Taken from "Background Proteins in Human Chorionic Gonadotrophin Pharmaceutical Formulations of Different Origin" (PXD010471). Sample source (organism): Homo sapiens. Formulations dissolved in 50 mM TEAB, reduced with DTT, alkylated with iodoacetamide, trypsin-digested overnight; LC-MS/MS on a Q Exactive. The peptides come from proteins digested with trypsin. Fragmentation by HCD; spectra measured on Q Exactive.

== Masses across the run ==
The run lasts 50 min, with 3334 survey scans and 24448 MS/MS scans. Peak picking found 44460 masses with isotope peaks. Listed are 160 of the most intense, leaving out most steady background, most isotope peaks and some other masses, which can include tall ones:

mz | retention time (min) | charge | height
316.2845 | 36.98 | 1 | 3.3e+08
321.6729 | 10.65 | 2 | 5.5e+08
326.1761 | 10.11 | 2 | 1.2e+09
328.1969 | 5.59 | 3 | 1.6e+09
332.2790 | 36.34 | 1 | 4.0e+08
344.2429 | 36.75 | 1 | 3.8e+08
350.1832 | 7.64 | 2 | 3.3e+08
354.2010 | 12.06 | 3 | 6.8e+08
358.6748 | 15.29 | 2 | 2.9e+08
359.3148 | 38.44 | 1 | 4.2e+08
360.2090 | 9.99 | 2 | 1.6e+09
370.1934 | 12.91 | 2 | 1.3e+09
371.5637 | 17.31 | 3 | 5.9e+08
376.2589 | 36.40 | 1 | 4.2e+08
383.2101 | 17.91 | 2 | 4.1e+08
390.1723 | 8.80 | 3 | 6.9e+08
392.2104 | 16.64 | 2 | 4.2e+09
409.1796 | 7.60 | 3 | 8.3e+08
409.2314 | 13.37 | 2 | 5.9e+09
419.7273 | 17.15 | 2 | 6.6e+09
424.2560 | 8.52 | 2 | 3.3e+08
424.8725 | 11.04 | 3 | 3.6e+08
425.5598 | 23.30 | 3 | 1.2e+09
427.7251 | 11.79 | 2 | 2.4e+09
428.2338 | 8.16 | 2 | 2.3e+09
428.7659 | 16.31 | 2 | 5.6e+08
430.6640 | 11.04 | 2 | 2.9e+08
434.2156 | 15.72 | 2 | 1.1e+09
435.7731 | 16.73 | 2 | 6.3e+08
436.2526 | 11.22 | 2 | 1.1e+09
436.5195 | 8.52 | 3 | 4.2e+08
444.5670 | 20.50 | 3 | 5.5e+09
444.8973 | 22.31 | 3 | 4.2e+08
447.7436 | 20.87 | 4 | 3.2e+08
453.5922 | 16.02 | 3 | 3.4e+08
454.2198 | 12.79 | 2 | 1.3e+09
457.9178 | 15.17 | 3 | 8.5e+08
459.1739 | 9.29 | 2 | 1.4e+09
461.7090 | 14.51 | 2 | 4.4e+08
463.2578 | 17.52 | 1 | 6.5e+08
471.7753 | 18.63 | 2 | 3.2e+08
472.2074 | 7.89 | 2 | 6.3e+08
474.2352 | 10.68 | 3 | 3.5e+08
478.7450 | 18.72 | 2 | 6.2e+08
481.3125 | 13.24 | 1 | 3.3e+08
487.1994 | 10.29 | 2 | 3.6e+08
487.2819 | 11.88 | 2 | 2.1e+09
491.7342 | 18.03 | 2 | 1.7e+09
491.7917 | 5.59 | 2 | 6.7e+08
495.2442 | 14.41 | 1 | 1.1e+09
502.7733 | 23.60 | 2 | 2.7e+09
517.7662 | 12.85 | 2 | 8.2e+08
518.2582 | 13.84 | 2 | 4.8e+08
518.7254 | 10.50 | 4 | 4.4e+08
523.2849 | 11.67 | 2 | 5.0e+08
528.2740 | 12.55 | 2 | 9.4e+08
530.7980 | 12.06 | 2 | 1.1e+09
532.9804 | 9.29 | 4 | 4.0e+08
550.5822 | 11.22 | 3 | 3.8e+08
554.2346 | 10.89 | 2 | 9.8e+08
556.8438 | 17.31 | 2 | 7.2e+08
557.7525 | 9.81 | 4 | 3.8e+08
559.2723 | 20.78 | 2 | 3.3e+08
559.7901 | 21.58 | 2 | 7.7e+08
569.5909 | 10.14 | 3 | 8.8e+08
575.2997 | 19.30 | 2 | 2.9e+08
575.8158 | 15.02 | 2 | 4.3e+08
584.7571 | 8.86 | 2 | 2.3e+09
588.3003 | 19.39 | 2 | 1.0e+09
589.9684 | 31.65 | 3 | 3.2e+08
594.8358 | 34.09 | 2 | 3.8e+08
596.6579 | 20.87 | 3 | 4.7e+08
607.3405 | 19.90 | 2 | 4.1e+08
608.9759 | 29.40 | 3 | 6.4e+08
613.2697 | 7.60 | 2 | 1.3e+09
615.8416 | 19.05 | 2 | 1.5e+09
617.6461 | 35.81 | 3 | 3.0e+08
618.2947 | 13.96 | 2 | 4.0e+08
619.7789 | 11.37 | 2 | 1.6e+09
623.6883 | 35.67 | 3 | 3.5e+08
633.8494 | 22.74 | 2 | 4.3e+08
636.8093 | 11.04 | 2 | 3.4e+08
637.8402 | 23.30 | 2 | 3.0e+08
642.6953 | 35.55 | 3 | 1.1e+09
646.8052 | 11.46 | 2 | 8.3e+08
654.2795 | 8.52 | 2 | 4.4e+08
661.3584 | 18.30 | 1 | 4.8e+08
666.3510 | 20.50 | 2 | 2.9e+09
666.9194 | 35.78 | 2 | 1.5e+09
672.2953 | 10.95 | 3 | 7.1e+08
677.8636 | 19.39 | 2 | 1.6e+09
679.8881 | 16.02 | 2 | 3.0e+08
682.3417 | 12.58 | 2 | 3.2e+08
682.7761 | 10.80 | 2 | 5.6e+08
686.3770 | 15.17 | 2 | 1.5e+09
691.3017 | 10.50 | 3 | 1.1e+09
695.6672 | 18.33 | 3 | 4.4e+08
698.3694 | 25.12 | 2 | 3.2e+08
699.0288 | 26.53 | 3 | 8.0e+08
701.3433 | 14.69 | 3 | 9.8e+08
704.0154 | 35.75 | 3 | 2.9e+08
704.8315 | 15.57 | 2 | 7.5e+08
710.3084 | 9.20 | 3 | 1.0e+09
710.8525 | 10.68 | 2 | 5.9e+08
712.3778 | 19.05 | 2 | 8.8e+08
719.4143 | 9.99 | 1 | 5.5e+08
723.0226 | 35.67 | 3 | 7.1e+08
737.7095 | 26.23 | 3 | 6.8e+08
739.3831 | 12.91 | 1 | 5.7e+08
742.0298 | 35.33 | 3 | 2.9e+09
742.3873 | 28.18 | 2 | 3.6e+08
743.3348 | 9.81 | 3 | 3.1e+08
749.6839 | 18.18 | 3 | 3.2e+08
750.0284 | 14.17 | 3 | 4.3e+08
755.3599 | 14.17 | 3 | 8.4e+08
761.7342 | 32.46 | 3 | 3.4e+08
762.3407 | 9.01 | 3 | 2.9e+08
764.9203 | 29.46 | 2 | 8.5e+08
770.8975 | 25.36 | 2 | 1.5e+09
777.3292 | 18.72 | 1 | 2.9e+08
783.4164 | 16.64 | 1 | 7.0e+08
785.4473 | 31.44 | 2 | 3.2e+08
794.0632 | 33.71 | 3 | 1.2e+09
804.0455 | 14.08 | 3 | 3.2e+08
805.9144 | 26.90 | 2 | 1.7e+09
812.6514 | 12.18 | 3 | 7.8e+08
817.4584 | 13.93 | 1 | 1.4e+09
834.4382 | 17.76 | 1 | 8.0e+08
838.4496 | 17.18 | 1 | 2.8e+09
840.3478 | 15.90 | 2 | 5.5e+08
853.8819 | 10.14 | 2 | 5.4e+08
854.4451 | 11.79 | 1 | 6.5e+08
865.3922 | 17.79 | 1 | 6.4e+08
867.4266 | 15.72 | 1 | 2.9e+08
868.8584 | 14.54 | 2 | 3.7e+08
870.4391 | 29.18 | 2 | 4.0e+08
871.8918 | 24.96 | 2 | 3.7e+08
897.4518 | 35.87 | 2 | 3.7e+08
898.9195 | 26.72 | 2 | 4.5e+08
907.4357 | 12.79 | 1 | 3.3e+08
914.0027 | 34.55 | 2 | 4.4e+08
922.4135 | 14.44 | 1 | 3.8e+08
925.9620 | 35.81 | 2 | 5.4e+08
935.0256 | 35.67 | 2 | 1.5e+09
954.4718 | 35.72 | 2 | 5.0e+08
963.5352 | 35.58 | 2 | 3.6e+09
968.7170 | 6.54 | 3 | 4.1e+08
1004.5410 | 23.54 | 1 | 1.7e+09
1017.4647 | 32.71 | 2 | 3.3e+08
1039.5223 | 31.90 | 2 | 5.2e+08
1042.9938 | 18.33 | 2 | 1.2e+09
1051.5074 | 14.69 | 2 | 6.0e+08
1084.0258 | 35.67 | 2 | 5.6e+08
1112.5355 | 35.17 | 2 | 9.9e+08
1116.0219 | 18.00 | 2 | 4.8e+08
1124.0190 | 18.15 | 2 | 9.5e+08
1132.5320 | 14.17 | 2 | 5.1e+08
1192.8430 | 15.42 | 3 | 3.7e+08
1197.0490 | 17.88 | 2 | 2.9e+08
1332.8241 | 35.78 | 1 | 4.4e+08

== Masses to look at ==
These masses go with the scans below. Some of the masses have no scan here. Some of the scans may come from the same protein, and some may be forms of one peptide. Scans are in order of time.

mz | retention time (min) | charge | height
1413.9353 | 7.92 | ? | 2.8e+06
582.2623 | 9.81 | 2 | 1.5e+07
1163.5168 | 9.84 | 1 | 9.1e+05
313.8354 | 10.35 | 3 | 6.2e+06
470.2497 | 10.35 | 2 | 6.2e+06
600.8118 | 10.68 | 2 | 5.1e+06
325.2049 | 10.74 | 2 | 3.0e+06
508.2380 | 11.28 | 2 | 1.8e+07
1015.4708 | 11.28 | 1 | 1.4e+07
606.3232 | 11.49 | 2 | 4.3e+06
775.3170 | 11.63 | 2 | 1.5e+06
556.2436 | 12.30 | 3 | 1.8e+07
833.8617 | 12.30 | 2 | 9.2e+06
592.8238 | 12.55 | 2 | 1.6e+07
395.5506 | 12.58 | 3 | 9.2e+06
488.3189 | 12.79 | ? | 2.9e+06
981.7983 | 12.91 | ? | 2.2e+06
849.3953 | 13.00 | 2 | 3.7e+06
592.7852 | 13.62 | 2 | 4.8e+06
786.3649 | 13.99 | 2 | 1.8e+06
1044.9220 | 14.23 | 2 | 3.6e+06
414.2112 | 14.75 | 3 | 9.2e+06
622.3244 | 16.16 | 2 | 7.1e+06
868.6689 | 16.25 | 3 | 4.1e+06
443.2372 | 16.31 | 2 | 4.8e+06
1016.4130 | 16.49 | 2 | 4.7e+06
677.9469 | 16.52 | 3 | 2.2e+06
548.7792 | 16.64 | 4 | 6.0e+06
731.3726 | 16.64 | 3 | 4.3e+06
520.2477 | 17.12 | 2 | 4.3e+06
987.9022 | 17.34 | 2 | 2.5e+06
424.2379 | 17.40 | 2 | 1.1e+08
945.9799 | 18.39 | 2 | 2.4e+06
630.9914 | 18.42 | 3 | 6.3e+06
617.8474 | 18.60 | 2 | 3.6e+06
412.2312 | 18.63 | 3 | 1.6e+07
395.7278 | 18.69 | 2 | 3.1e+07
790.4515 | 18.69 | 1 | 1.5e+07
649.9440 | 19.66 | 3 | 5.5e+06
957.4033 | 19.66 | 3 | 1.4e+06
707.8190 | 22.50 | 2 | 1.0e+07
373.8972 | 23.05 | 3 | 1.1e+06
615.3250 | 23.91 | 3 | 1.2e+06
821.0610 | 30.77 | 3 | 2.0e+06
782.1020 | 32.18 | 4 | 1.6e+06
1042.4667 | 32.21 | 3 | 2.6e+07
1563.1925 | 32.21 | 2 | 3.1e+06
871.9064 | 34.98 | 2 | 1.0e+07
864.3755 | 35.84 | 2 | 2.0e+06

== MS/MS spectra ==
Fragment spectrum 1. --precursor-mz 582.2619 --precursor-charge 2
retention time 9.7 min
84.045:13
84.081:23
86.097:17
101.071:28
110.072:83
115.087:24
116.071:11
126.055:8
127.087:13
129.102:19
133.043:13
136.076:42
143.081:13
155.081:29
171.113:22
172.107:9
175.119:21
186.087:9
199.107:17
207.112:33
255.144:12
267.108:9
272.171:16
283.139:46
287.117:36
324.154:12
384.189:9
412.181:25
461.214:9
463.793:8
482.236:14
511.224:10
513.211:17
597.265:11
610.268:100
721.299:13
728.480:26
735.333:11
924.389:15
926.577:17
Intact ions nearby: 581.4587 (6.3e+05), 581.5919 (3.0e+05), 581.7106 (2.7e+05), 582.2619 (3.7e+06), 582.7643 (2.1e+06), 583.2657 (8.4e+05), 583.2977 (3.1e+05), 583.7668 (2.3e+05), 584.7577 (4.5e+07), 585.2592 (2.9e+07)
Possible sequences:
1) AAPGQEPPEHM (0.99)
Ions assigned: 287.117 [y2]; 513.211 [y4]; 610.268 [y5]; 924.389 [y8]; 511.224 [y9(2+)]; 143.081 [b2]; 721.299 [y6-18]; 115.087 [a2]; 283.139 [PGQ internal]; 324.154 [EPP internal]; 412.181 [PGQE internal]; 461.214 [PPEH internal]; 84.045 [immonium E-18]; 101.071 [immonium Q]; 110.072 [immonium H]

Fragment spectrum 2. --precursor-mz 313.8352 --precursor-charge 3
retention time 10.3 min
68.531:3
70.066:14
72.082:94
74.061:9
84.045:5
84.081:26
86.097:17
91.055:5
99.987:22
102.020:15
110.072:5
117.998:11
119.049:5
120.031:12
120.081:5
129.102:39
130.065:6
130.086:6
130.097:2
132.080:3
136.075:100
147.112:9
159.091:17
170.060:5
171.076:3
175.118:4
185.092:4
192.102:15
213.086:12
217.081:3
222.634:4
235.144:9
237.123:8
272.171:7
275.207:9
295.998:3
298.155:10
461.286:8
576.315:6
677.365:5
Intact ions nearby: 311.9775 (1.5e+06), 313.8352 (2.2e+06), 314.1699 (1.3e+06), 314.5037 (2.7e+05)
Possible sequences:
1) VYTDWKK (0.85)
2) anything else (0.15)
Ions assigned: 147.112 [y1]; 74.061 [y1(2+)]; 275.207 [y2]; 461.286 [y3]; 576.315 [y4]; 677.365 [y5]; 129.102 [y1-18]; 130.086 [y1-17]; 222.634 [y3-17(2+)]; 235.144 [a2]; 217.081 [TD internal]; 72.082 [immonium V]; 84.081 [immonium K-17]; 136.075 [immonium Y]; 159.091 [immonium W]

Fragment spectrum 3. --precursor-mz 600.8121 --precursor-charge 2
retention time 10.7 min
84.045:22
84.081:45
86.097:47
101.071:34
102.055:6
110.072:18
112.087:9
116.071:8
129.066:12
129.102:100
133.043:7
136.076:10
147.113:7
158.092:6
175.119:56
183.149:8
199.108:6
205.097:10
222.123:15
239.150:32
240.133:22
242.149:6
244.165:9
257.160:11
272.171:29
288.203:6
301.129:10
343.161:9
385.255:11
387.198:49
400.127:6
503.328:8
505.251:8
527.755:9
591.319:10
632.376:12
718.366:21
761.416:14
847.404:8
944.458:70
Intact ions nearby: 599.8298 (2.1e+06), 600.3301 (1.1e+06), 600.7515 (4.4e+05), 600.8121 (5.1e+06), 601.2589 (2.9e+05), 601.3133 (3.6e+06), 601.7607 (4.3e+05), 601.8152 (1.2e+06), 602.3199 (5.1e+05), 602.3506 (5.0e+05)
Possible sequences:
1) KQPEGGVGWSR (0.99)
Ions assigned: 175.119 [y1]; 505.251 [y4]; 718.366 [y7]; 847.404 [y8]; 944.458 [y9]; 257.160 [b2]; 158.092 [y1-17]; 527.755 [y10-18(2+)]; 239.150 [b2-18]; 240.133 [b2-17]; 343.161 [EGGV internal]; 84.045 [immonium E-18]; 84.081 [immonium K-17]; 101.071 [immonium Q]; 102.055 [immonium E]; 112.087 [immonium R-17]

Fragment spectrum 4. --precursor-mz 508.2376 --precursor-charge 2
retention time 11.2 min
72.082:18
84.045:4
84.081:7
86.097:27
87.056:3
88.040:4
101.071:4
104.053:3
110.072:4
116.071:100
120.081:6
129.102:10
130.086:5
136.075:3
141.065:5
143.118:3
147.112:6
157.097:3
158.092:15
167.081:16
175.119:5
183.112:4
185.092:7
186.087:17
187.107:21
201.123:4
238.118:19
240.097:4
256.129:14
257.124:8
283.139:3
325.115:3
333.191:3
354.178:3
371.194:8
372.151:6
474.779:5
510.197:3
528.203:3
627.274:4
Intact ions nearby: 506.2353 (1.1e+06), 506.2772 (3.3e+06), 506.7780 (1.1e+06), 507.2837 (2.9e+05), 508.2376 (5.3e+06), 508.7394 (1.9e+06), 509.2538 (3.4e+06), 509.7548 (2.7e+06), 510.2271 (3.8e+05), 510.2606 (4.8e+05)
Possible sequences:
1) NAADSSVPSAP (0.99)
Ions assigned: 116.071 [y1]; 187.107 [y2]; 371.194 [y4]; 186.087 [b2]; 257.124 [b3]; 372.151 [b4]; 256.129 [y3-18]; 240.097 [b3-17]; 528.203 [b6-18]; 627.274 [b7-18]; 87.056 [a1]; 158.092 [a2]; 157.097 [PS-28 internal]; 167.081 [PS-18 internal]; 185.092 [PS internal]; 72.082 [immonium V]; 88.040 [immonium D]

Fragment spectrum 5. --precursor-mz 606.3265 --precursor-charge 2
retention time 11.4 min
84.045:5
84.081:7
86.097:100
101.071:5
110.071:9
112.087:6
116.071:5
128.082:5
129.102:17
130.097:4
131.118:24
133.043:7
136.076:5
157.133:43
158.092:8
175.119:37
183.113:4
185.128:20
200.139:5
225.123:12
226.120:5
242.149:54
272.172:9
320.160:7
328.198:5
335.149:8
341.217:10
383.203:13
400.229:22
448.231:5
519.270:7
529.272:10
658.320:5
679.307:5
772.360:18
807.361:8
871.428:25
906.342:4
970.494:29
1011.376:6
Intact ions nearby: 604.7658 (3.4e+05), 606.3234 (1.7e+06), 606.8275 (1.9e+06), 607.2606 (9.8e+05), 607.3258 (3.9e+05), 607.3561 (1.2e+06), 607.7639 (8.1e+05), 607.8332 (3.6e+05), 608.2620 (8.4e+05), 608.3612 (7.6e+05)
Possible sequences:
1) IQVVNEEPQR (0.99)
Ions assigned: 175.119 [y1]; 400.229 [y3]; 529.272 [y4]; 658.320 [y5]; 772.360 [y6]; 871.428 [y7]; 970.494 [y8]; 242.149 [b2]; 341.217 [b3]; 158.092 [y1-17]; 383.203 [y3-17]; 225.123 [b2-17]; 226.120 [PQ internal]; 84.045 [immonium E-18]; 86.097 [immonium L/I]; 101.071 [immonium Q]; 112.087 [immonium R-17]

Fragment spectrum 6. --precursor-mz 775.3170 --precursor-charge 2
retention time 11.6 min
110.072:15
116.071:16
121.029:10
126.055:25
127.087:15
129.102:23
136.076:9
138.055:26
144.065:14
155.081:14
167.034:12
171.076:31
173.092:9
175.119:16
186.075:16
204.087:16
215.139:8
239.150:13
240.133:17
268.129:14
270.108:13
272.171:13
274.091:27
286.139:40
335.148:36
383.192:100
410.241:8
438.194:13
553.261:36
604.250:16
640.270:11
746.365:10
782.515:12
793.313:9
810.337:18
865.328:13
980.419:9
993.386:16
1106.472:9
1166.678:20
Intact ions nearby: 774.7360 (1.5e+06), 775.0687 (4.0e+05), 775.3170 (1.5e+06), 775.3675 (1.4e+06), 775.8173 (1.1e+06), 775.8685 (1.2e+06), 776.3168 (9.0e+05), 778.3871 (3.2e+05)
Possible sequences:
1) PDC[Carbamidomethyl]AIQTC[Carbamidomethyl]PGDC[Carbamidomethyl]R (0.90)
Ions assigned: 175.119 [y1]; 335.148 [y2]; 604.250 [y5]; 865.328 [y7]; 993.386 [y8]; 1106.472 [y9]

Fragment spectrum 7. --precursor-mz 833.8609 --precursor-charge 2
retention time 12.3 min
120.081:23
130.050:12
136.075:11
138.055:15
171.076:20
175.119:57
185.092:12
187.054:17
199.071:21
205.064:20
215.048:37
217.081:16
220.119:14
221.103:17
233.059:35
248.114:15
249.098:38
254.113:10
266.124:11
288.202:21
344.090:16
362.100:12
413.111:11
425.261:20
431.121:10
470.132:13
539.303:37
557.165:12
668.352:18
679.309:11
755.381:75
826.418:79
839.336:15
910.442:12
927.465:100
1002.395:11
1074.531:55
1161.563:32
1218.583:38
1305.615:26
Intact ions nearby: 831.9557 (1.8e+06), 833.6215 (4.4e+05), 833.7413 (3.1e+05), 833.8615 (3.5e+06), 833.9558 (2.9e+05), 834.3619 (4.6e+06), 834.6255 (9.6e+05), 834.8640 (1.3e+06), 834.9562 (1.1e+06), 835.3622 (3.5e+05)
Possible sequences:
1) ECESGSFTASENHLR (0.99)
Ions assigned: 175.119 [y1]; 288.202 [y2]; 425.261 [y3]; 539.303 [y4]; 668.352 [y5]; 755.381 [y6]; 826.418 [y7]; 927.465 [y8]; 1074.531 [y9]; 1161.563 [y10]; 1218.583 [y11]; 1305.615 [y12]; 233.059 [b2]; 362.100 [b3]; 910.442 [y8-17]; 215.048 [b2-18]; 344.090 [b3-18]; 431.121 [b4-18]; 205.064 [a2]; 199.071 [ES-18 internal]; 217.081 [ES internal]; 120.081 [immonium F]

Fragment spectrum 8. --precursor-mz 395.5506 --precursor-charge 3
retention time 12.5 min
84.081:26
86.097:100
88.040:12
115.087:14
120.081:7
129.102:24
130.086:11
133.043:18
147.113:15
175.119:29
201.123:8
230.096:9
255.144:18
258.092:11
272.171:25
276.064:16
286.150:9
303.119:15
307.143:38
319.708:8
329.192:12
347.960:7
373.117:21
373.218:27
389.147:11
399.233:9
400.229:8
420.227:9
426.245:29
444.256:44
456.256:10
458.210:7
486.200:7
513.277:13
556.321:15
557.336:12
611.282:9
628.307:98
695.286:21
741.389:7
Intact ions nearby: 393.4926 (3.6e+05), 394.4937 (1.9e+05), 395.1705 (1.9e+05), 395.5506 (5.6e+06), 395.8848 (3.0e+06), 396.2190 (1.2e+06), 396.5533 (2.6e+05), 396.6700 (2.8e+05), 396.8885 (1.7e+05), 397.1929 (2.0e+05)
Possible sequences:
1) RELGGDLATPR (0.99)
Ions assigned: 175.119 [y1]; 272.171 [y2]; 373.218 [y3]; 444.256 [y4]; 557.336 [y5]; 286.150 [b2]; 399.233 [b3]; 456.256 [b4]; 513.277 [b5]; 628.307 [b6]; 741.389 [b7]; 255.144 [y2-17]; 426.245 [y4-18]; 611.282 [b6-17]; 86.097 [immonium L/I]; 88.040 [immonium D]

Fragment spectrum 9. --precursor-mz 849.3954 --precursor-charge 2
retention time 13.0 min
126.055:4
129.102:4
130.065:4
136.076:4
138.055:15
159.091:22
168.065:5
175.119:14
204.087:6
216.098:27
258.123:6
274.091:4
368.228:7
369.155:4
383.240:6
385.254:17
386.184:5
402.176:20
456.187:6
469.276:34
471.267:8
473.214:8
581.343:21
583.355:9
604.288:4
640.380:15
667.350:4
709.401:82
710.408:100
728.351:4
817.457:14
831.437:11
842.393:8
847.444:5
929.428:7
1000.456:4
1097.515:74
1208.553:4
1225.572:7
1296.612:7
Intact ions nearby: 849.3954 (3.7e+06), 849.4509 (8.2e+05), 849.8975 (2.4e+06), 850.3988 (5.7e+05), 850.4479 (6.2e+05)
Possible sequences:
1) TNWAQPASGGPC[Carbamidomethyl]PAQR (0.99)
Ions assigned: 175.119 [y1]; 471.267 [y4]; 728.351 [y6]; 842.393 [y8]; 929.428 [y9]; 1000.456 [y10]; 1097.515 [y11]; 1225.572 [y12]; 1296.612 [y13]; 216.098 [b2]; 402.176 [b3]; 473.214 [b4]; 1208.553 [y12-17]; 604.288 [y12-18(2+)]; 456.187 [b4-17]; 386.184 [WAQ internal]; 159.091 [immonium W]

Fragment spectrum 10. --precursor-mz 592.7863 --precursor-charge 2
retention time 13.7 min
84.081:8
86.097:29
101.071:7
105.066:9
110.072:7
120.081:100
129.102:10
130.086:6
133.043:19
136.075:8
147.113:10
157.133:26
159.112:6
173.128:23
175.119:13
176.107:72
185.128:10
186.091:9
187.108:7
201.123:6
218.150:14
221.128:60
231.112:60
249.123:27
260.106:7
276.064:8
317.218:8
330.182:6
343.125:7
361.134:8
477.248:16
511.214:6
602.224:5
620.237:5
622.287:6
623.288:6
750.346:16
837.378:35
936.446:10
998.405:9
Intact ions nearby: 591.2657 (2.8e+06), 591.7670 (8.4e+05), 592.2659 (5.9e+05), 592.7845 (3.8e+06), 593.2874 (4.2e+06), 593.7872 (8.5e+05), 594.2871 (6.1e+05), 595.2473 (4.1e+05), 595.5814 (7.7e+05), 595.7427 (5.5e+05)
Possible sequences:
1) FTVSGTDC[Carbamidomethyl]VAK (0.99)
Ions assigned: 147.113 [y1]; 218.150 [y2]; 317.218 [y3]; 477.248 [y4]; 750.346 [y7]; 837.378 [y8]; 936.446 [y9]; 249.123 [b2]; 129.102 [y1-18]; 130.086 [y1-17]; 201.123 [y2-17]; 231.112 [b2-18]; 330.182 [b3-18]; 221.128 [a2]; 159.112 [VS-28 internal]; 187.108 [VS internal]; 260.106 [C[Carbamidomethyl]V internal]; 276.064 [DC[Carbamidomethyl] internal]; 361.134 [SGTD internal]; 84.081 [immonium K-17]; 120.081 [immonium F]; 133.043 [immonium C(cam)]

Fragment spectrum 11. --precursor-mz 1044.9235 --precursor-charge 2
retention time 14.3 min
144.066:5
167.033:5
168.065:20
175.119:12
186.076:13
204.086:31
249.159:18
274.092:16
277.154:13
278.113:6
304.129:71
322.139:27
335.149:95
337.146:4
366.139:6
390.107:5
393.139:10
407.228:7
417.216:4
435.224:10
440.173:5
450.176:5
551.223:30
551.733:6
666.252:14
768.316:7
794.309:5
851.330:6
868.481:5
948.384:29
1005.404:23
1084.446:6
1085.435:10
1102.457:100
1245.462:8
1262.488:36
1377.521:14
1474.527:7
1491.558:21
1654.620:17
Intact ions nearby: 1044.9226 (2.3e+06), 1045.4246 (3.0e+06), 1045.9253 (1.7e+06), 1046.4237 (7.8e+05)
Possible sequences:
1) GTYLYNDC[Carbamidomethyl]PGPGQDTDC[Carbamidomethyl]R (0.99)
Ions assigned: 175.119 [y1]; 335.149 [y2]; 450.176 [y3]; 551.223 [y4]; 666.252 [y5]; 794.309 [y6]; 851.330 [y7]; 948.384 [y8]; 1005.404 [y9]; 1102.457 [y10]; 551.733 [y10(2+)]; 1262.488 [y11]; 1377.521 [y12]; 1491.558 [y13]; 1654.620 [y14]; 322.139 [b3]; 435.224 [b4]; 1084.446 [b9]; 1085.435 [y10-17]; 1245.462 [y11-17]; 1474.527 [y13-17]; 304.129 [b3-18]; 417.216 [b4-18]; 407.228 [a4]; 249.159 [YL-28 internal]; 277.154 [YL internal]; 278.113 [YN internal]; 390.107 [NDC[Carbamidomethyl] internal]; 393.139 [YND internal]

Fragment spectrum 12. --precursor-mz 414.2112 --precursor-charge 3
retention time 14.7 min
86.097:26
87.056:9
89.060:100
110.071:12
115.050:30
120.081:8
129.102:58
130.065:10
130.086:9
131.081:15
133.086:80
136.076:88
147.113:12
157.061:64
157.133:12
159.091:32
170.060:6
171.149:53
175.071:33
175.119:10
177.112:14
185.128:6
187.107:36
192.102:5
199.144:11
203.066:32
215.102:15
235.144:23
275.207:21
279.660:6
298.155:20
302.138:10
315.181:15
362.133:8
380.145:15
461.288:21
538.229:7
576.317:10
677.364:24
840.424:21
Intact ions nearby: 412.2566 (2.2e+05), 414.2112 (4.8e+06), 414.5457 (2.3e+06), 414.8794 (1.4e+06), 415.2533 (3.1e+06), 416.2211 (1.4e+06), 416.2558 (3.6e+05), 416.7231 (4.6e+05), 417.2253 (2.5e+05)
Relative to scan 2, this peptide measures about 301.13 Da heavier. Shared peaks include scan 2's y1, y2, y3, y4 and y5.
Possible sequences:
1) SDVVYTDWKK (0.99)
Ions assigned: 147.113 [y1]; 275.207 [y2]; 461.288 [y3]; 576.317 [y4]; 677.364 [y5]; 840.424 [y6]; 203.066 [b2]; 302.138 [b3]; 129.102 [y1-18]; 130.086 [y1-17]; 279.660 [y4-18(2+)]; 175.071 [a2]; 362.133 [YTD-18 internal]; 380.145 [YTD internal]; 136.076 [immonium Y]; 159.091 [immonium W]

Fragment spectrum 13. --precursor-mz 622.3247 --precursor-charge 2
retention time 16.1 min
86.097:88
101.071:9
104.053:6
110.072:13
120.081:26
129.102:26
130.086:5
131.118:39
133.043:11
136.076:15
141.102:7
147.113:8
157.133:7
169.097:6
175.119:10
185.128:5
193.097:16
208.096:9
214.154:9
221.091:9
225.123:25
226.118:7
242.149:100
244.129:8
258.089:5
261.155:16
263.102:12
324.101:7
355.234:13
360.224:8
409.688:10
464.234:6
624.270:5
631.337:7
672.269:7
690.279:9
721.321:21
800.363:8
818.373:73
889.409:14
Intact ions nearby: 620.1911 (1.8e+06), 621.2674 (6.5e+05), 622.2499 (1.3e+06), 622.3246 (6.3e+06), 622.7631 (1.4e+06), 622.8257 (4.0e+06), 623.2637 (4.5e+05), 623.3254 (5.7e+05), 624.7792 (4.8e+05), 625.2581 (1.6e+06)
Possible sequences:
1) LQIAPPC[Carbamidomethyl]TSEK (0.99)
Ions assigned: 147.113 [y1]; 464.234 [y4]; 624.270 [y5]; 721.321 [y6]; 818.373 [y7]; 409.688 [y7(2+)]; 889.409 [y8]; 242.149 [b2]; 355.234 [b3]; 129.102 [y1-18]; 130.086 [y1-17]; 800.363 [y7-18]; 225.123 [b2-17]; 214.154 [a2]; 141.102 [AP-28 internal]; 157.133 [IA-28 internal]; 169.097 [AP internal]; 185.128 [IA internal]; 258.089 [PC[Carbamidomethyl] internal]; 672.269 [PPC[Carbamidomethyl]TSE internal]; 86.097 [immonium L/I]; 101.071 [immonium Q]; 133.043 [immonium C(cam)]

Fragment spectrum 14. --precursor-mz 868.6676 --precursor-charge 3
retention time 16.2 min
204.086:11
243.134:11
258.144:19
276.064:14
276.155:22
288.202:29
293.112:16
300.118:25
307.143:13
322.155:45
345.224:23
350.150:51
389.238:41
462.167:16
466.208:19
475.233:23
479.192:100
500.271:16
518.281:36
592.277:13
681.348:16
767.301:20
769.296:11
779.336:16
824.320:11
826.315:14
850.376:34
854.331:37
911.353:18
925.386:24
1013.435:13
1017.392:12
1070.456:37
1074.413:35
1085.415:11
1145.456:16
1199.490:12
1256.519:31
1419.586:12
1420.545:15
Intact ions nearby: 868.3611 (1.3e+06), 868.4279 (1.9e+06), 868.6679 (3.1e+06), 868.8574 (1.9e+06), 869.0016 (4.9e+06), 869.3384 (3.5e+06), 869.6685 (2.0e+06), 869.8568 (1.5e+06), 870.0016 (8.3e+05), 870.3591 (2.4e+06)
Possible sequences:
1) HGLC[Carbamidomethyl]EDGVC[Carbamidomethyl]VC[Carbamidomethyl]DAGYSGEDC[Carbamidomethyl]STR (0.60)
2) anything else (0.40)
Ions assigned: 767.301 [y6]; 824.320 [y7]; 911.353 [y8]; 1074.413 [y9]; 769.296 [b7]

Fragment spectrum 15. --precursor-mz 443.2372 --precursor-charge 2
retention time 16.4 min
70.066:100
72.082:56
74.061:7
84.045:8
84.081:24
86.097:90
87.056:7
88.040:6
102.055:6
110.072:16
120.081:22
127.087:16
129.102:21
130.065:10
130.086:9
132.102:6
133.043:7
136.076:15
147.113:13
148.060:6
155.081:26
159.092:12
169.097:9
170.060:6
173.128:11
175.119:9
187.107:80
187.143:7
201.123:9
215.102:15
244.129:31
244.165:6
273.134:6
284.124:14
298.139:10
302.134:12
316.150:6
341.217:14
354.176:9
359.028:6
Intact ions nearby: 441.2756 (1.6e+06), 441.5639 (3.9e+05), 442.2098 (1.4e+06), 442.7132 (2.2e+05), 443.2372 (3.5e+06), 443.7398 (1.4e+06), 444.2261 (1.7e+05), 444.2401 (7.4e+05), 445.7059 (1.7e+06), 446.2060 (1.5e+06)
Possible sequences:
1) VDSLVGAGPA (0.50)
2) anything else (0.50)
Ions assigned: 187.107 [y2]; 244.129 [y3]; 215.102 [b2]; 302.134 [b3]; 169.097 [y2-18]; 284.124 [b3-18]; 127.087 [GP-28 internal]; 155.081 [GP internal]; 173.128 [SL-28 internal]; 201.123 [SL internal]; 298.139 [DSL-18 internal]; 316.150 [DSL internal]; 341.217 [LVGA internal]; 70.066 [immonium P]; 72.082 [immonium V]; 86.097 [immonium L/I]; 88.040 [immonium D]

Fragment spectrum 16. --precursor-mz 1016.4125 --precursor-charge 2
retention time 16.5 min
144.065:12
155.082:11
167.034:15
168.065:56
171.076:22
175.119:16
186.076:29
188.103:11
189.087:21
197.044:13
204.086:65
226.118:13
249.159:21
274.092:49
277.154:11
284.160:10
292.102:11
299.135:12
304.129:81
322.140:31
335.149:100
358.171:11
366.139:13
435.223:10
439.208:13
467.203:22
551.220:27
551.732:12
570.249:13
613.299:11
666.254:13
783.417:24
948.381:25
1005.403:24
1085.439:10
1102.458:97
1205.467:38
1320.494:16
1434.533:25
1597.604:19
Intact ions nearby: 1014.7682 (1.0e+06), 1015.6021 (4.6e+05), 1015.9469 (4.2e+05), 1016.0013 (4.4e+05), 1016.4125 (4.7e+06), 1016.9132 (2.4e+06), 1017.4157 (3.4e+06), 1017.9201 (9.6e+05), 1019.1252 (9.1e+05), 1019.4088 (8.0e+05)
Relative to scan 11, this peptide measures about 57.02 Da lighter. Recurring here: that scan's y1, y2, y4, y5, y8, y9, y10 and y10(2+).
Possible sequences:
1) TYLYNDC[Carbamidomethyl]PGPGQDTDC[Carbamidomethyl]R (0.90)
Ions assigned: 175.119 [y1]; 335.149 [y2]; 551.220 [y4]; 666.254 [y5]; 948.381 [y8]; 1005.403 [y9]; 1102.458 [y10]; 551.732 [y10(2+)]; 1085.439 [y10-17]

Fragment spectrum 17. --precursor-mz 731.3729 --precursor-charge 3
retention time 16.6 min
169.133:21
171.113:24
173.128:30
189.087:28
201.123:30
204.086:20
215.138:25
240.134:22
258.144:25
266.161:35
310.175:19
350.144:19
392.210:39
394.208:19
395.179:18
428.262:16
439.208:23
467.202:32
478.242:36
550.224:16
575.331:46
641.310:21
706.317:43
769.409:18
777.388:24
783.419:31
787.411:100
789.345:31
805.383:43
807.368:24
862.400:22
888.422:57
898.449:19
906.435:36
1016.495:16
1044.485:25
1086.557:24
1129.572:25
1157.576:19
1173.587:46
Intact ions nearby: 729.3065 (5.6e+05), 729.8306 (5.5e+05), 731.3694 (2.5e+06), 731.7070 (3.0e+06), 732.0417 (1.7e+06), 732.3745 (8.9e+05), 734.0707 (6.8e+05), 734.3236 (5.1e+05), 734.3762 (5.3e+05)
Possible sequences:
1) VPGHEEGVTISGLEPDHKYK (0.90)
Ions assigned: 310.175 [y2]; 575.331 [y4]; 787.411 [y6]; 394.208 [y6(2+)]; 1086.557 [y9]; 1173.587 [y10]; 706.317 [b7]; 805.383 [b8]; 906.435 [b9]; 769.409 [y6-18]; 898.449 [y7-18]; 888.422 [b9-18]; 169.133 [a2]; 777.388 [a8]; 171.113 [GL internal]; 173.128 [VT-28 internal]; 201.123 [VT internal]; 215.138 [TI internal]; 240.134 [GVT-18 internal]; 258.144 [GVT internal]; 266.161 [HK internal]; 350.144 [PDH internal]; 478.242 [PDHK internal]; 550.224 [PGHEE internal]

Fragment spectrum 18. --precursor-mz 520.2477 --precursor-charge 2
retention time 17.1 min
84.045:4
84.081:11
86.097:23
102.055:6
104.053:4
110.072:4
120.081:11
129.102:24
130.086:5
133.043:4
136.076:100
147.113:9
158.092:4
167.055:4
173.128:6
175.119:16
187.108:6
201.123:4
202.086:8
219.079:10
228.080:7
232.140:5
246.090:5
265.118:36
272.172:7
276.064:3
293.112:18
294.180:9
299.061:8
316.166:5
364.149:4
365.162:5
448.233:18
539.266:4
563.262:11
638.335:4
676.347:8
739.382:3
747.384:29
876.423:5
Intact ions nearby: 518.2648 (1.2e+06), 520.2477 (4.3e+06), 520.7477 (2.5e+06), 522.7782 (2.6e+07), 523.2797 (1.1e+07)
Possible sequences:
1) YEALDC[Carbamidomethyl]LR (0.99)
Ions assigned: 175.119 [y1]; 448.233 [y3]; 563.262 [y4]; 676.347 [y5]; 747.384 [y6]; 876.423 [y7]; 293.112 [b2]; 364.149 [b3]; 158.092 [y1-17]; 265.118 [a2]; 276.064 [DC[Carbamidomethyl] internal]; 84.045 [immonium E-18]; 86.097 [immonium L/I]; 102.055 [immonium E]; 133.043 [immonium C(cam)]; 136.076 [immonium Y]

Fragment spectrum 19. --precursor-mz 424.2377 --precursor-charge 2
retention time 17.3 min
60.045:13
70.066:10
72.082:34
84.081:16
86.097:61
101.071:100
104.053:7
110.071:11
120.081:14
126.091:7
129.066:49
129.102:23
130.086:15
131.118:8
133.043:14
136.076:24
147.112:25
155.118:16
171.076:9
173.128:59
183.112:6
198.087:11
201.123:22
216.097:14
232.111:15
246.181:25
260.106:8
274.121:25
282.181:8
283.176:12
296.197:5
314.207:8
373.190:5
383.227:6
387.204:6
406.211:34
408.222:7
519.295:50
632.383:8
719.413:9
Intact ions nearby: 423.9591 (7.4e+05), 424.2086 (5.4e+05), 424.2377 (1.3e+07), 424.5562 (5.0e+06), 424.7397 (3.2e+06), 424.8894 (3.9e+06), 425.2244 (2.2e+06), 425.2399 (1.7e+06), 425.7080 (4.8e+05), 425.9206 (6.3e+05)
Possible sequences:
1) GASLLC[Carbamidomethyl]VK (0.99)
Ions assigned: 147.112 [y1]; 246.181 [y2]; 406.211 [y3]; 519.295 [y4]; 632.383 [y5]; 719.413 [y6]; 129.066 [b2]; 216.097 [b3]; 129.102 [y1-18]; 130.086 [y1-17]; 198.087 [b3-18]; 101.071 [a2]; 173.128 [SL-28 internal]; 183.112 [SL-18 internal]; 201.123 [SL internal]; 232.111 [C[Carbamidomethyl]V-28 internal]; 260.106 [C[Carbamidomethyl]V internal]; 274.121 [LC[Carbamidomethyl] internal]; 296.197 [SLL-18 internal]; 314.207 [SLL internal]; 373.190 [LC[Carbamidomethyl]V internal]; 387.204 [LLC[Carbamidomethyl] internal]; 60.045 [immonium S]; 72.082 [immonium V]; 84.081 [immonium K-17]; 86.097 [immonium L/I]; 133.043 [immonium C(cam)]

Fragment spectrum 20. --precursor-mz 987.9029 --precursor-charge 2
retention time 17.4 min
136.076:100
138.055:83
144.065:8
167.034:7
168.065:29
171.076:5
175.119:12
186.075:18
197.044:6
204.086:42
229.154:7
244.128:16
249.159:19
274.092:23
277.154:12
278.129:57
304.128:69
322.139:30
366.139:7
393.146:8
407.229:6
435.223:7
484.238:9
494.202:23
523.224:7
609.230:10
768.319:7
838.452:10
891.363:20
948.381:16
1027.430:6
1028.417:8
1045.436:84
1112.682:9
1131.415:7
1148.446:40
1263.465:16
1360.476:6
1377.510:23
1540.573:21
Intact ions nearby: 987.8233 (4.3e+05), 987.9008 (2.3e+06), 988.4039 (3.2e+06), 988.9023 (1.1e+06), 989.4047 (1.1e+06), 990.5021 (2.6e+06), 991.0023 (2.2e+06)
Against scan 11, this peptide measures about 114.04 Da lighter. The peaks in common include scan 11's b3, b4 and y1. Shifted by that mass: that scan's y9 to 891.363 (y8 here), y11 to 1148.446, y12 to 1263.465, y13 to 1377.510, y14 to 1540.573.
Possible sequences:
1) GTYLYNDCPGPGQDTDCR (0.99)
Ions assigned: 175.119 [y1]; 278.129 [y2]; 494.202 [y4]; 609.230 [y5]; 891.363 [y8]; 948.381 [y9]; 1045.436 [y10]; 523.224 [y10(2+)]; 1148.446 [y11]; 1263.465 [y12]; 1377.510 [y13]; 1540.573 [y14]; 322.139 [b3]; 435.223 [b4]; 1027.430 [b9]; 1028.417 [y10-17]; 1131.415 [y11-17]; 1360.476 [y13-17]; 304.128 [b3-18]; 407.229 [a4]; 249.159 [YL-28 internal]; 277.154 [YL internal]; 136.076 [immonium Y]

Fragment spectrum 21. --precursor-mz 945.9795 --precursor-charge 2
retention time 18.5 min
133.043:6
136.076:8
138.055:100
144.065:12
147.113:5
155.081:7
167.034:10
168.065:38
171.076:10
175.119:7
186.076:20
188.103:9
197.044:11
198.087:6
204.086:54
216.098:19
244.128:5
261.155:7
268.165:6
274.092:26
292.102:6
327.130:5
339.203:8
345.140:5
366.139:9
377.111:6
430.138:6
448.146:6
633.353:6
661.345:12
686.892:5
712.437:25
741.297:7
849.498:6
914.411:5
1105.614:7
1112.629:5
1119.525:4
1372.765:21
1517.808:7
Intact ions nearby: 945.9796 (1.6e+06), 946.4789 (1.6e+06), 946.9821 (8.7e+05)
Possible sequences:
1) NTECAPGLGAQHPLQLNK (0.99)
Ions assigned: 147.113 [y1]; 261.155 [y2]; 712.437 [y6]; 849.498 [y7]; 1105.614 [y10]; 1372.765 [y13]; 686.892 [y13(2+)]; 216.098 [b2]; 345.140 [b3]; 448.146 [b4]; 914.411 [b10]; 244.128 [y2-17]; 198.087 [b2-18]; 327.130 [b3-18]; 430.138 [b4-18]; 188.103 [a2]; 268.165 [PGL internal]; 339.203 [PLQ internal]

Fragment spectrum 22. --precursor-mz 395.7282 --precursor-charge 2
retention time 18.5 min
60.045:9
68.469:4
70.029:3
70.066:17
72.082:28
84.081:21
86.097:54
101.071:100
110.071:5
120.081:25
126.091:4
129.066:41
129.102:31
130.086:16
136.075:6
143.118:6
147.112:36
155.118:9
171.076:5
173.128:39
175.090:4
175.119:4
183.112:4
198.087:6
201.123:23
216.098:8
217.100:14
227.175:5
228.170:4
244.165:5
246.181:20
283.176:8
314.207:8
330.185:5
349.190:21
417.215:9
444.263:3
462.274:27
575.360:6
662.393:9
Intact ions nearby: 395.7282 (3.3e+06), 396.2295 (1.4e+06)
Relative to scan 19, the neutral mass is about 57.02 Da lighter. The peaks in common include that scan's b2, b3, y1 and y2. Moved by the same mass: that scan's y3 to 349.190, y4 to 462.274, y5 to 575.360, y6 to 662.393.
Possible sequences:
1) GASLLCVK (0.99)
Ions assigned: 147.112 [y1]; 246.181 [y2]; 349.190 [y3]; 462.274 [y4]; 575.360 [y5]; 662.393 [y6]; 129.066 [b2]; 216.098 [b3]; 129.102 [y1-18]; 130.086 [y1-17]; 228.170 [y2-18]; 444.263 [y4-18]; 198.087 [b3-18]; 101.071 [a2]; 173.128 [SL-28 internal]; 183.112 [SL-18 internal]; 201.123 [SL internal]; 217.100 [LC internal]; 227.175 [LL internal]; 314.207 [SLL internal]; 330.185 [LLC internal]; 417.215 [SLLC internal]; 60.045 [immonium S]; 72.082 [immonium V]; 84.081 [immonium K-17]; 86.097 [immonium L/I]

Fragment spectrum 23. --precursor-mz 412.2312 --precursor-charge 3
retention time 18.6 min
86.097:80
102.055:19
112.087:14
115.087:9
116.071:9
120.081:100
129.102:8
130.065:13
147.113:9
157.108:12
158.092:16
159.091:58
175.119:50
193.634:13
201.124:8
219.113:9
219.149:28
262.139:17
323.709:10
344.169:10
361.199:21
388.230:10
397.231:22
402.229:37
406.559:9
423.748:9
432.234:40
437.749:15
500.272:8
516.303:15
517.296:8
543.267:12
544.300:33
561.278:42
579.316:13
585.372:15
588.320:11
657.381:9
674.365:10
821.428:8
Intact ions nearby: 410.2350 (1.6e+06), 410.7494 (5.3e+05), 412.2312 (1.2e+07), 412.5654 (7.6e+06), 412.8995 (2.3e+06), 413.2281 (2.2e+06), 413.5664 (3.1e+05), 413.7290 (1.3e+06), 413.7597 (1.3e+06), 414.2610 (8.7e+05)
Possible sequences:
1) RRTFLEAWR (0.99)
Ions assigned: 175.119 [y1]; 361.199 [y2]; 432.234 [y3]; 561.278 [y4]; 674.365 [y5]; 821.428 [y6]; 157.108 [b2(2+)]; 402.229 [b6(2+)]; 437.749 [b7(2+)]; 158.092 [y1-17]; 344.169 [y2-17]; 543.267 [y4-18]; 397.231 [b3-17]; 544.300 [b4-17]; 657.381 [b5-17]; 406.559 [parent-17(3+)]; 86.097 [immonium L/I]; 102.055 [immonium E]; 112.087 [immonium R-17]; 120.081 [immonium F]; 159.091 [immonium W]

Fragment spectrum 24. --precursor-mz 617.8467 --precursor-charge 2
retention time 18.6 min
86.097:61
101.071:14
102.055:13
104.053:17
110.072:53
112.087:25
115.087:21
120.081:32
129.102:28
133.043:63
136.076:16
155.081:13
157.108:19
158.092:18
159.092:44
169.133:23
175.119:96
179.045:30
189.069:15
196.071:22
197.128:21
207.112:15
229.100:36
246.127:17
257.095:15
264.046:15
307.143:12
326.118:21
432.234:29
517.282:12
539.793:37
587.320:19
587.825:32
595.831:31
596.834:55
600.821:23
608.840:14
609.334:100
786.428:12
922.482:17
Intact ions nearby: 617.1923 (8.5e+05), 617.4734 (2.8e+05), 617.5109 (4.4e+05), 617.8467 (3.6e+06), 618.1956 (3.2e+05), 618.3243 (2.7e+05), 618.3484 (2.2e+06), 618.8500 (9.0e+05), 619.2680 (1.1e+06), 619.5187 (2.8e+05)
Possible sequences:
1) RRTFLEAWR (0.98)
Ions assigned: 175.119 [y1]; 432.234 [y3]; 922.482 [y7]; 539.793 [y8(2+)]; 157.108 [y1-18]; 158.092 [y1-17]; 786.428 [b6-17]; 608.840 [parent-18(2+)]; 609.334 [parent-17(2+)]; 86.097 [immonium L/I]; 102.055 [immonium E]; 112.087 [immonium R-17]; 120.081 [immonium F]; 159.092 [immonium W]

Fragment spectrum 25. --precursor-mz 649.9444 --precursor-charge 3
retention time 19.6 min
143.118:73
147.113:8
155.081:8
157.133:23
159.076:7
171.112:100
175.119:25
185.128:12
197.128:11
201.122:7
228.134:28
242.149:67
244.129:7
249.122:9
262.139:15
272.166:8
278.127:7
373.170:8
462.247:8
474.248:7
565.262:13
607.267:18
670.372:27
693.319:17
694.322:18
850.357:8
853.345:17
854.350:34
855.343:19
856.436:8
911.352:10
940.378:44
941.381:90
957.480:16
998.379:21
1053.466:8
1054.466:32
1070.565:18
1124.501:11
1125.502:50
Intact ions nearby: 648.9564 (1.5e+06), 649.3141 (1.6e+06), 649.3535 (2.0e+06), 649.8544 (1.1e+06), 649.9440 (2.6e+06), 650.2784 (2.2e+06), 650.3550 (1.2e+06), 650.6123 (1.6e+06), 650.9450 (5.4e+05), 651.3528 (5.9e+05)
Possible sequences:
1) ASGLGDHCEDINECLEDK (0.90)
Ions assigned: 147.113 [y1]; 262.139 [y2]; 850.357 [y7]; 159.076 [b2]; 244.129 [y2-18]; 373.170 [y3-18]

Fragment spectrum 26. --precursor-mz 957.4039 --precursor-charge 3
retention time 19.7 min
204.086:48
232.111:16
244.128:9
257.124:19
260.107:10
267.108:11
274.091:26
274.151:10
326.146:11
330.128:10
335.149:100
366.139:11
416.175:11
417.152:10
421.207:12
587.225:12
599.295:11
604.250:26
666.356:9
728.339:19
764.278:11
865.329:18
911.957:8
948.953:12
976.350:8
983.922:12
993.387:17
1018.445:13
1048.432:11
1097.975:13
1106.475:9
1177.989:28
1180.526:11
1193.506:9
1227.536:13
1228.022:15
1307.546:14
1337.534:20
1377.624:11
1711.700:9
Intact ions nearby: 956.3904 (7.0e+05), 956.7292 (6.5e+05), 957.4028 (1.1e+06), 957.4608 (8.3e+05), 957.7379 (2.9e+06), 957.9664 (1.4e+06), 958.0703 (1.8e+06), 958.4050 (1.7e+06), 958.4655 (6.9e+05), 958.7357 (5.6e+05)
Relative to scan 6, this peptide measures about 1320.57 Da heavier. The peaks in common include scan 6's y2, y5, y7, y8 and y9.
Possible sequences:
1) AGQC[Carbamidomethyl]VC[Carbamidomethyl]VEGFRGPDC[Carbamidomethyl]AIQTC[Carbamidomethyl]PGDC[Carbamidomethyl]R (0.99)
Ions assigned: 335.149 [y2]; 604.250 [y5]; 764.278 [y6]; 865.329 [y7]; 993.387 [y8]; 1106.475 [y9]; 1337.534 [y11]; 983.922 [y17(2+)]; 1048.432 [y18(2+)]; 1097.975 [y19(2+)]; 1177.989 [y20(2+)]; 1227.536 [y21(2+)]; 1307.546 [y22(2+)]; 257.124 [b3]; 417.152 [b4]; 587.225 [y5-17]; 976.350 [y8-17]; 232.111 [C[Carbamidomethyl]V-28 internal]; 260.107 [C[Carbamidomethyl]V internal]

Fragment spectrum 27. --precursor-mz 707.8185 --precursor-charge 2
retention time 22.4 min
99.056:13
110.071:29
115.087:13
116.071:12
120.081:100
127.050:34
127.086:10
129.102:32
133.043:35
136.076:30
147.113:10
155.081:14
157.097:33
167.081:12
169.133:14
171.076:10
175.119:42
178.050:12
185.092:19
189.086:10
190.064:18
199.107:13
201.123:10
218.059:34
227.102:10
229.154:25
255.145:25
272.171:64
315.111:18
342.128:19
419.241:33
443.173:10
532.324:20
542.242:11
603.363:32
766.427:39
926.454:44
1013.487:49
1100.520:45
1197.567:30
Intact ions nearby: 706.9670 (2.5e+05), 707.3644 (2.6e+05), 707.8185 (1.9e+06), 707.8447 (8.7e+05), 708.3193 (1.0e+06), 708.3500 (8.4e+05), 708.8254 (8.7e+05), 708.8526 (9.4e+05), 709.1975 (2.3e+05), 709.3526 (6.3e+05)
Possible sequences:
1) C[Carbamidomethyl]GPSSC[Carbamidomethyl]YALFPR (0.99)
Ions assigned: 175.119 [y1]; 272.171 [y2]; 419.241 [y3]; 532.324 [y4]; 603.363 [y5]; 766.427 [y6]; 926.454 [y7]; 1013.487 [y8]; 1100.520 [y9]; 1197.567 [y10]; 218.059 [b2]; 315.111 [b3]; 255.145 [y2-17]; 133.043 [a1]; 190.064 [a2]; 127.086 [GP-28 internal]; 155.081 [GP internal]; 157.097 [PS-28 internal]; 167.081 [PS-18 internal]; 185.092 [PS internal]; 120.081 [immonium F]; 136.076 [immonium Y]

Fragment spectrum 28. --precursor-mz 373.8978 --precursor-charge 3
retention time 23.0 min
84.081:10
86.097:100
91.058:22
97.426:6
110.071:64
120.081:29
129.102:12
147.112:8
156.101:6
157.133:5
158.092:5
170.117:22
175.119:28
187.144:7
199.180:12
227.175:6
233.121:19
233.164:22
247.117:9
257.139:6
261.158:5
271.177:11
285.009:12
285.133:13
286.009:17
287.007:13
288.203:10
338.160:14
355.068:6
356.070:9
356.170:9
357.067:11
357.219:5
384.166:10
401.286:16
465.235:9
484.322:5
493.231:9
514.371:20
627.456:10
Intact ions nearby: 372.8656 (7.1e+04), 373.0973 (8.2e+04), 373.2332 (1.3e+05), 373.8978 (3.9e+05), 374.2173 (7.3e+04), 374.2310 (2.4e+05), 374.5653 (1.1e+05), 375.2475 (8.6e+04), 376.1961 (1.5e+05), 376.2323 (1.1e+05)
Possible sequences:
1) HFAHLLILR (0.99)
Ions assigned: 175.119 [y1]; 288.203 [y2]; 401.286 [y3]; 514.371 [y4]; 627.456 [y5]; 285.133 [b2]; 356.170 [b3]; 493.231 [b4]; 247.117 [b4(2+)]; 158.092 [y1-17]; 271.177 [y2-17]; 338.160 [b3-18]; 257.139 [a2]; 465.235 [a4]; 199.180 [LL-28 internal]; 227.175 [LL internal]; 86.097 [immonium L/I]; 110.071 [immonium H]; 120.081 [immonium F]

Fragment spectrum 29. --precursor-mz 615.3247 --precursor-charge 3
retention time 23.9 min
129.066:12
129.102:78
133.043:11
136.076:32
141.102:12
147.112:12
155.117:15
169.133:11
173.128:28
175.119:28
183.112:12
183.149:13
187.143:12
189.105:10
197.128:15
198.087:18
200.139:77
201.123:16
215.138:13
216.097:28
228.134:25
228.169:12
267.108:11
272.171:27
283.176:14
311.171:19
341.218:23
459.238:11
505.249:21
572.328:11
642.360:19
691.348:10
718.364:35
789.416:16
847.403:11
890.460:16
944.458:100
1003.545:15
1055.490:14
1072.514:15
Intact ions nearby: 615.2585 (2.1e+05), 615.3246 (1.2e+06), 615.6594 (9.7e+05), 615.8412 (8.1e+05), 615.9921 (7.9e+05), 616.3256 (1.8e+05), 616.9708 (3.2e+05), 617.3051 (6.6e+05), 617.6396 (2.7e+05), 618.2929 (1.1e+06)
Relative to scan 3, the neutral mass is about 643.34 Da heavier. Recurring here: scan 3's y1, y4, y7, y8 and y9.
Possible sequences:
1) ASLLC[Carbamidomethyl]VKQPEGGVGWSR (0.90)
Ions assigned: 175.119 [y1]; 505.249 [y4]; 718.364 [y7]; 847.403 [y8]; 944.458 [y9]; 1072.514 [y10]; 1055.490 [y10-17]; 133.043 [immonium C(cam)]

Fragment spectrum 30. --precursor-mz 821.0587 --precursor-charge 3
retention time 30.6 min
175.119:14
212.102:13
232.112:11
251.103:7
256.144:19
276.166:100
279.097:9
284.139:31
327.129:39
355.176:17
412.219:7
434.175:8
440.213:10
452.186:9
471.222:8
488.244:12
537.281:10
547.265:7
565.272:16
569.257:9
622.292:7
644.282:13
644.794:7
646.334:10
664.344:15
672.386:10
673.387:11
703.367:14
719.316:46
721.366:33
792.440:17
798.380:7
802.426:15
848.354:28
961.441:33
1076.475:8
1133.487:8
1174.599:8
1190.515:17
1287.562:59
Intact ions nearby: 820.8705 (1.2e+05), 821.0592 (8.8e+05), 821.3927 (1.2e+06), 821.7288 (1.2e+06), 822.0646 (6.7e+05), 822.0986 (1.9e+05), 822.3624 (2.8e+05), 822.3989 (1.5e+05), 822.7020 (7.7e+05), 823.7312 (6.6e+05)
Possible sequences:
1) EGAHGLVGVPWAPGGDLEGCAPDTR (0.99)
Ions assigned: 175.119 [y1]; 276.166 [y2]; 488.244 [y4]; 719.316 [y7]; 848.354 [y8]; 961.441 [y9]; 1076.475 [y10]; 1133.487 [y11]; 1190.515 [y12]; 1287.562 [y13]; 644.282 [y13(2+)]; 452.186 [b5]; 565.272 [b6]; 664.344 [b7]; 721.366 [b8]; 1174.599 [b12]; 471.222 [y4-17]; 434.175 [b5-18]; 547.265 [b6-18]; 646.334 [b7-18]; 802.426 [b9-18]; 537.281 [a6]; 212.102 [PGG internal]; 256.144 [PW-28 internal]; 284.139 [PW internal]; 327.129 [PGGD internal]; 355.176 [PWA internal]; 440.213 [PGGDL internal]; 569.257 [PGGDLE internal]

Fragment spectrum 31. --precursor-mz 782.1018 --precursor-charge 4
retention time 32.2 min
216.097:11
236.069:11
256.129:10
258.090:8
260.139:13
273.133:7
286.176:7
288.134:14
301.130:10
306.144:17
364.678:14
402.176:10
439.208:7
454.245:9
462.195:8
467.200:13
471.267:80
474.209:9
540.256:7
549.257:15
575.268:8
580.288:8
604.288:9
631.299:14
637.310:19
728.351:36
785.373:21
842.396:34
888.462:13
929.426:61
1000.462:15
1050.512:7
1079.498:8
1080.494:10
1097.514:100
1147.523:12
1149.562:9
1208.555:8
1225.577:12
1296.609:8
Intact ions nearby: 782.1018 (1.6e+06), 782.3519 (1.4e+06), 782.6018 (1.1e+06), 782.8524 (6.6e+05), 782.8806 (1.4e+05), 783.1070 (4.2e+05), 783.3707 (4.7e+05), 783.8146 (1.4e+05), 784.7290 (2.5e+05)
Against scan 9, the neutral mass is about 1427.60 Da heavier. Recurring here: scan 9's y4, y6, y8, y9, y10, y11, y12 and y13.
Possible sequences:
1) GFTWTTGDQDTAFTNWAQPASGGPC[Carbamidomethyl]PAQR (0.90)
Ions assigned: 471.267 [y4]; 631.299 [y5]; 728.351 [y6]; 364.678 [y6(2+)]; 785.373 [y7]; 842.396 [y8]; 929.426 [y9]; 1000.462 [y10]; 1097.514 [y11]; 549.257 [y11(2+)]; 1225.577 [y12]; 1296.609 [y13]; 306.144 [b3]; 454.245 [y4-17]; 1079.498 [y11-18]; 1080.494 [y11-17]; 540.256 [y11-18(2+)]; 1208.555 [y12-17]; 604.288 [y12-18(2+)]; 288.134 [b3-18]; 474.209 [b4-18]; 216.097 [TN internal]; 256.129 [PAS internal]; 258.090 [PC[Carbamidomethyl] internal]; 273.133 [NW-28 internal]; 301.130 [NW internal]; 402.176 [TNW internal]

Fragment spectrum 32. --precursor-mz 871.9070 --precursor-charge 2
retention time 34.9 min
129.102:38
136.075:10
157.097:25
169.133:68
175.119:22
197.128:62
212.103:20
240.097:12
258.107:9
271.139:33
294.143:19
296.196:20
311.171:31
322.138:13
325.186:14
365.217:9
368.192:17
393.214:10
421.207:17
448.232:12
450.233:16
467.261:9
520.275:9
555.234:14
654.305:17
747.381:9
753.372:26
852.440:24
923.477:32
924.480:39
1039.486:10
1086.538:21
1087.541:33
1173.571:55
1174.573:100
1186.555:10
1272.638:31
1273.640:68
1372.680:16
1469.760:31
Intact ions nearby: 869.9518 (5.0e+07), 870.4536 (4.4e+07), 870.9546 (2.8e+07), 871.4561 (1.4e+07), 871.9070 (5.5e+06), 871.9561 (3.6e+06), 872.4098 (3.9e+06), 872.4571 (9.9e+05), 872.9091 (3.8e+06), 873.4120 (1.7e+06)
Against scan 18, this peptide measures about 703.32 Da heavier. Recurring here: scan 18's y1, y3 and y6.
Possible sequences:
1) EQLGEFYEALDC[Carbamidomethyl]LR (0.90)
Ions assigned: 175.119 [y1]; 448.232 [y3]; 747.381 [y6]; 1039.486 [y8]; 1186.555 [y9]; 258.107 [b2]; 240.097 [b2-18]; 136.075 [immonium Y]

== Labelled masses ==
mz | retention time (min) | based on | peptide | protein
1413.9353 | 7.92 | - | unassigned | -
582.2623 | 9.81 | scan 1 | AAPGQEPPEHM | QSOX1
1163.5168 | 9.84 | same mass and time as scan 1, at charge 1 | AAPGQEPPEHM | QSOX1
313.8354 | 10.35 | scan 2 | VYTDWKK | ORM1
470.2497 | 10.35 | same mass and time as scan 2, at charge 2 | VYTDWKK | ORM1
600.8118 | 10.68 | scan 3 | KQPEGGVGWSR | CD248
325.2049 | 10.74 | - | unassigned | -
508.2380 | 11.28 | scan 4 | NAADSSVPSAP | SPINT2
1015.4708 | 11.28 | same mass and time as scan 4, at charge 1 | NAADSSVPSAP | SPINT2
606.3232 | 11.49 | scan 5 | IQVVNEEPQR | GOLM1
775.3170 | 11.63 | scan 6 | PDC[Carbamidomethyl]AIQTC[Carbamidomethyl]PGDC[Carbamidomethyl]R | TNXB
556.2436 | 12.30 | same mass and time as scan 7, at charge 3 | ECESGSFTASENHLR | TNFRSF1A
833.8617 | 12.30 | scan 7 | ECESGSFTASENHLR | TNFRSF1A
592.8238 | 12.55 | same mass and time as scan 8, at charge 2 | RELGGDLATPR | CD248
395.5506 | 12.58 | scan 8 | RELGGDLATPR | CD248
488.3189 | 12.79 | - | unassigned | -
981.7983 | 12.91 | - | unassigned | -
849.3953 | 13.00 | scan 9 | TNWAQPASGGPC[Carbamidomethyl]PAQR | CD248
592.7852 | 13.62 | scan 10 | FTVSGTDC[Carbamidomethyl]VAK | AHSG
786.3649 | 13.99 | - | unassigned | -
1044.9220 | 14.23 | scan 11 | GTYLYNDC[Carbamidomethyl]PGPGQDTDC[Carbamidomethyl]R | TNFRSF1A
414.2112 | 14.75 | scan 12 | SDVVYTDWKK | ORM1
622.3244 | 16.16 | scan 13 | LQIAPPC[Carbamidomethyl]TSEK | TNFRSF11A
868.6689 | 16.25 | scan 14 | HGLC[Carbamidomethyl]EDGVC[Carbamidomethyl]VC[Carbamidomethyl]DAGYSGEDC[Carbamidomethyl]STR (uncertain) | TNXB, if the peptide is right
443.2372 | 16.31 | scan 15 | VDSLVGAGPA (uncertain) | CD248, if the peptide is right
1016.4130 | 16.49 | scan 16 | TYLYNDC[Carbamidomethyl]PGPGQDTDC[Carbamidomethyl]R | TNFRSF1A
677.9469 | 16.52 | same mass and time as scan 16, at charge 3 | TYLYNDC[Carbamidomethyl]PGPGQDTDC[Carbamidomethyl]R | TNFRSF1A
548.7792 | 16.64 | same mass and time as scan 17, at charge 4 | VPGHEEGVTISGLEPDHKYK | TNXB
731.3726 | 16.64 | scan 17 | VPGHEEGVTISGLEPDHKYK | TNXB
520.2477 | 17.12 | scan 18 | YEALDC[Carbamidomethyl]LR | ORM1
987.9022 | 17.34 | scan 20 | GTYLYNDCPGPGQDTDCR | TNFRSF1A
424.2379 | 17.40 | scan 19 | GASLLC[Carbamidomethyl]VK | CD248
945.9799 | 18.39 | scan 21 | NTECAPGLGAQHPLQLNK | TNFRSF11A
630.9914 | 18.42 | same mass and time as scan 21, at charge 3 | NTECAPGLGAQHPLQLNK | TNFRSF11A
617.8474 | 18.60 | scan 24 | RRTFLEAWR | CD248
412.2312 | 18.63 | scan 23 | RRTFLEAWR | CD248
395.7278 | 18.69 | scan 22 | GASLLCVK | CD248
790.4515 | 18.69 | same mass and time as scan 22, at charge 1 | GASLLCVK | CD248
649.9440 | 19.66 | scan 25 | ASGLGDHCEDINECLEDK | LTBP1
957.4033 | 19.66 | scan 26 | AGQC[Carbamidomethyl]VC[Carbamidomethyl]VEGFRGPDC[Carbamidomethyl]AIQTC[Carbamidomethyl]PGDC[Carbamidomethyl]R | TNXB
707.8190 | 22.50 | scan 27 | C[Carbamidomethyl]GPSSC[Carbamidomethyl]YALFPR | CD248
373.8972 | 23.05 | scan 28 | HFAHLLILR | ORM1
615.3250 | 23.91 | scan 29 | ASLLC[Carbamidomethyl]VKQPEGGVGWSR | CD248
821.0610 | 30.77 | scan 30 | EGAHGLVGVPWAPGGDLEGCAPDTR | RNF149
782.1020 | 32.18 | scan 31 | GFTWTTGDQDTAFTNWAQPASGGPC[Carbamidomethyl]PAQR | CD248
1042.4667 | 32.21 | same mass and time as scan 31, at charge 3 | GFTWTTGDQDTAFTNWAQPASGGPC[Carbamidomethyl]PAQR | CD248
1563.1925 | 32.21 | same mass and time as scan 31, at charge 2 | GFTWTTGDQDTAFTNWAQPASGGPC[Carbamidomethyl]PAQR | CD248
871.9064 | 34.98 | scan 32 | EQLGEFYEALDC[Carbamidomethyl]LR | ORM1
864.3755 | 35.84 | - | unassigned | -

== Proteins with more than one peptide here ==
- Scans 2, 12, 18, 28 and 32: 5 peptides of Alpha-1-acid glycoprotein 1 (ORM1, P02763). These scans cover residues 115-123, 154-167 and 171-180 of its 201 residues.
- Scans 3, 8, 9, 19, 22, 23, 24, 27, 29 and 31: 8 peptides of Endosialin (CD248, Q9HCU0). These scans cover residues 29-49, 52-62, 102-130 and 208-225 of its 757 residues. Scan 15 may belong here too.
- Scans 6, 17 and 26: 3 peptides of Tenascin-X (TNXB, P22105). These scans cover residues 700-724 and 2033-2052 of its 4244 residues. Scan 14 may belong here too.
- Scans 7, 11, 16 and 20: 3 peptides of Tumor necrosis factor receptor superfamily member 1A (TNFRSF1A, P19438). These scans cover residues 65-97 of its 455 residues.
- Scans 13 and 21: 2 peptides of Tumor necrosis factor receptor superfamily member 11A (TNFRSF11A, Q9Y6Q6). These scans cover residues 28-38 and 130-147 of its 616 residues.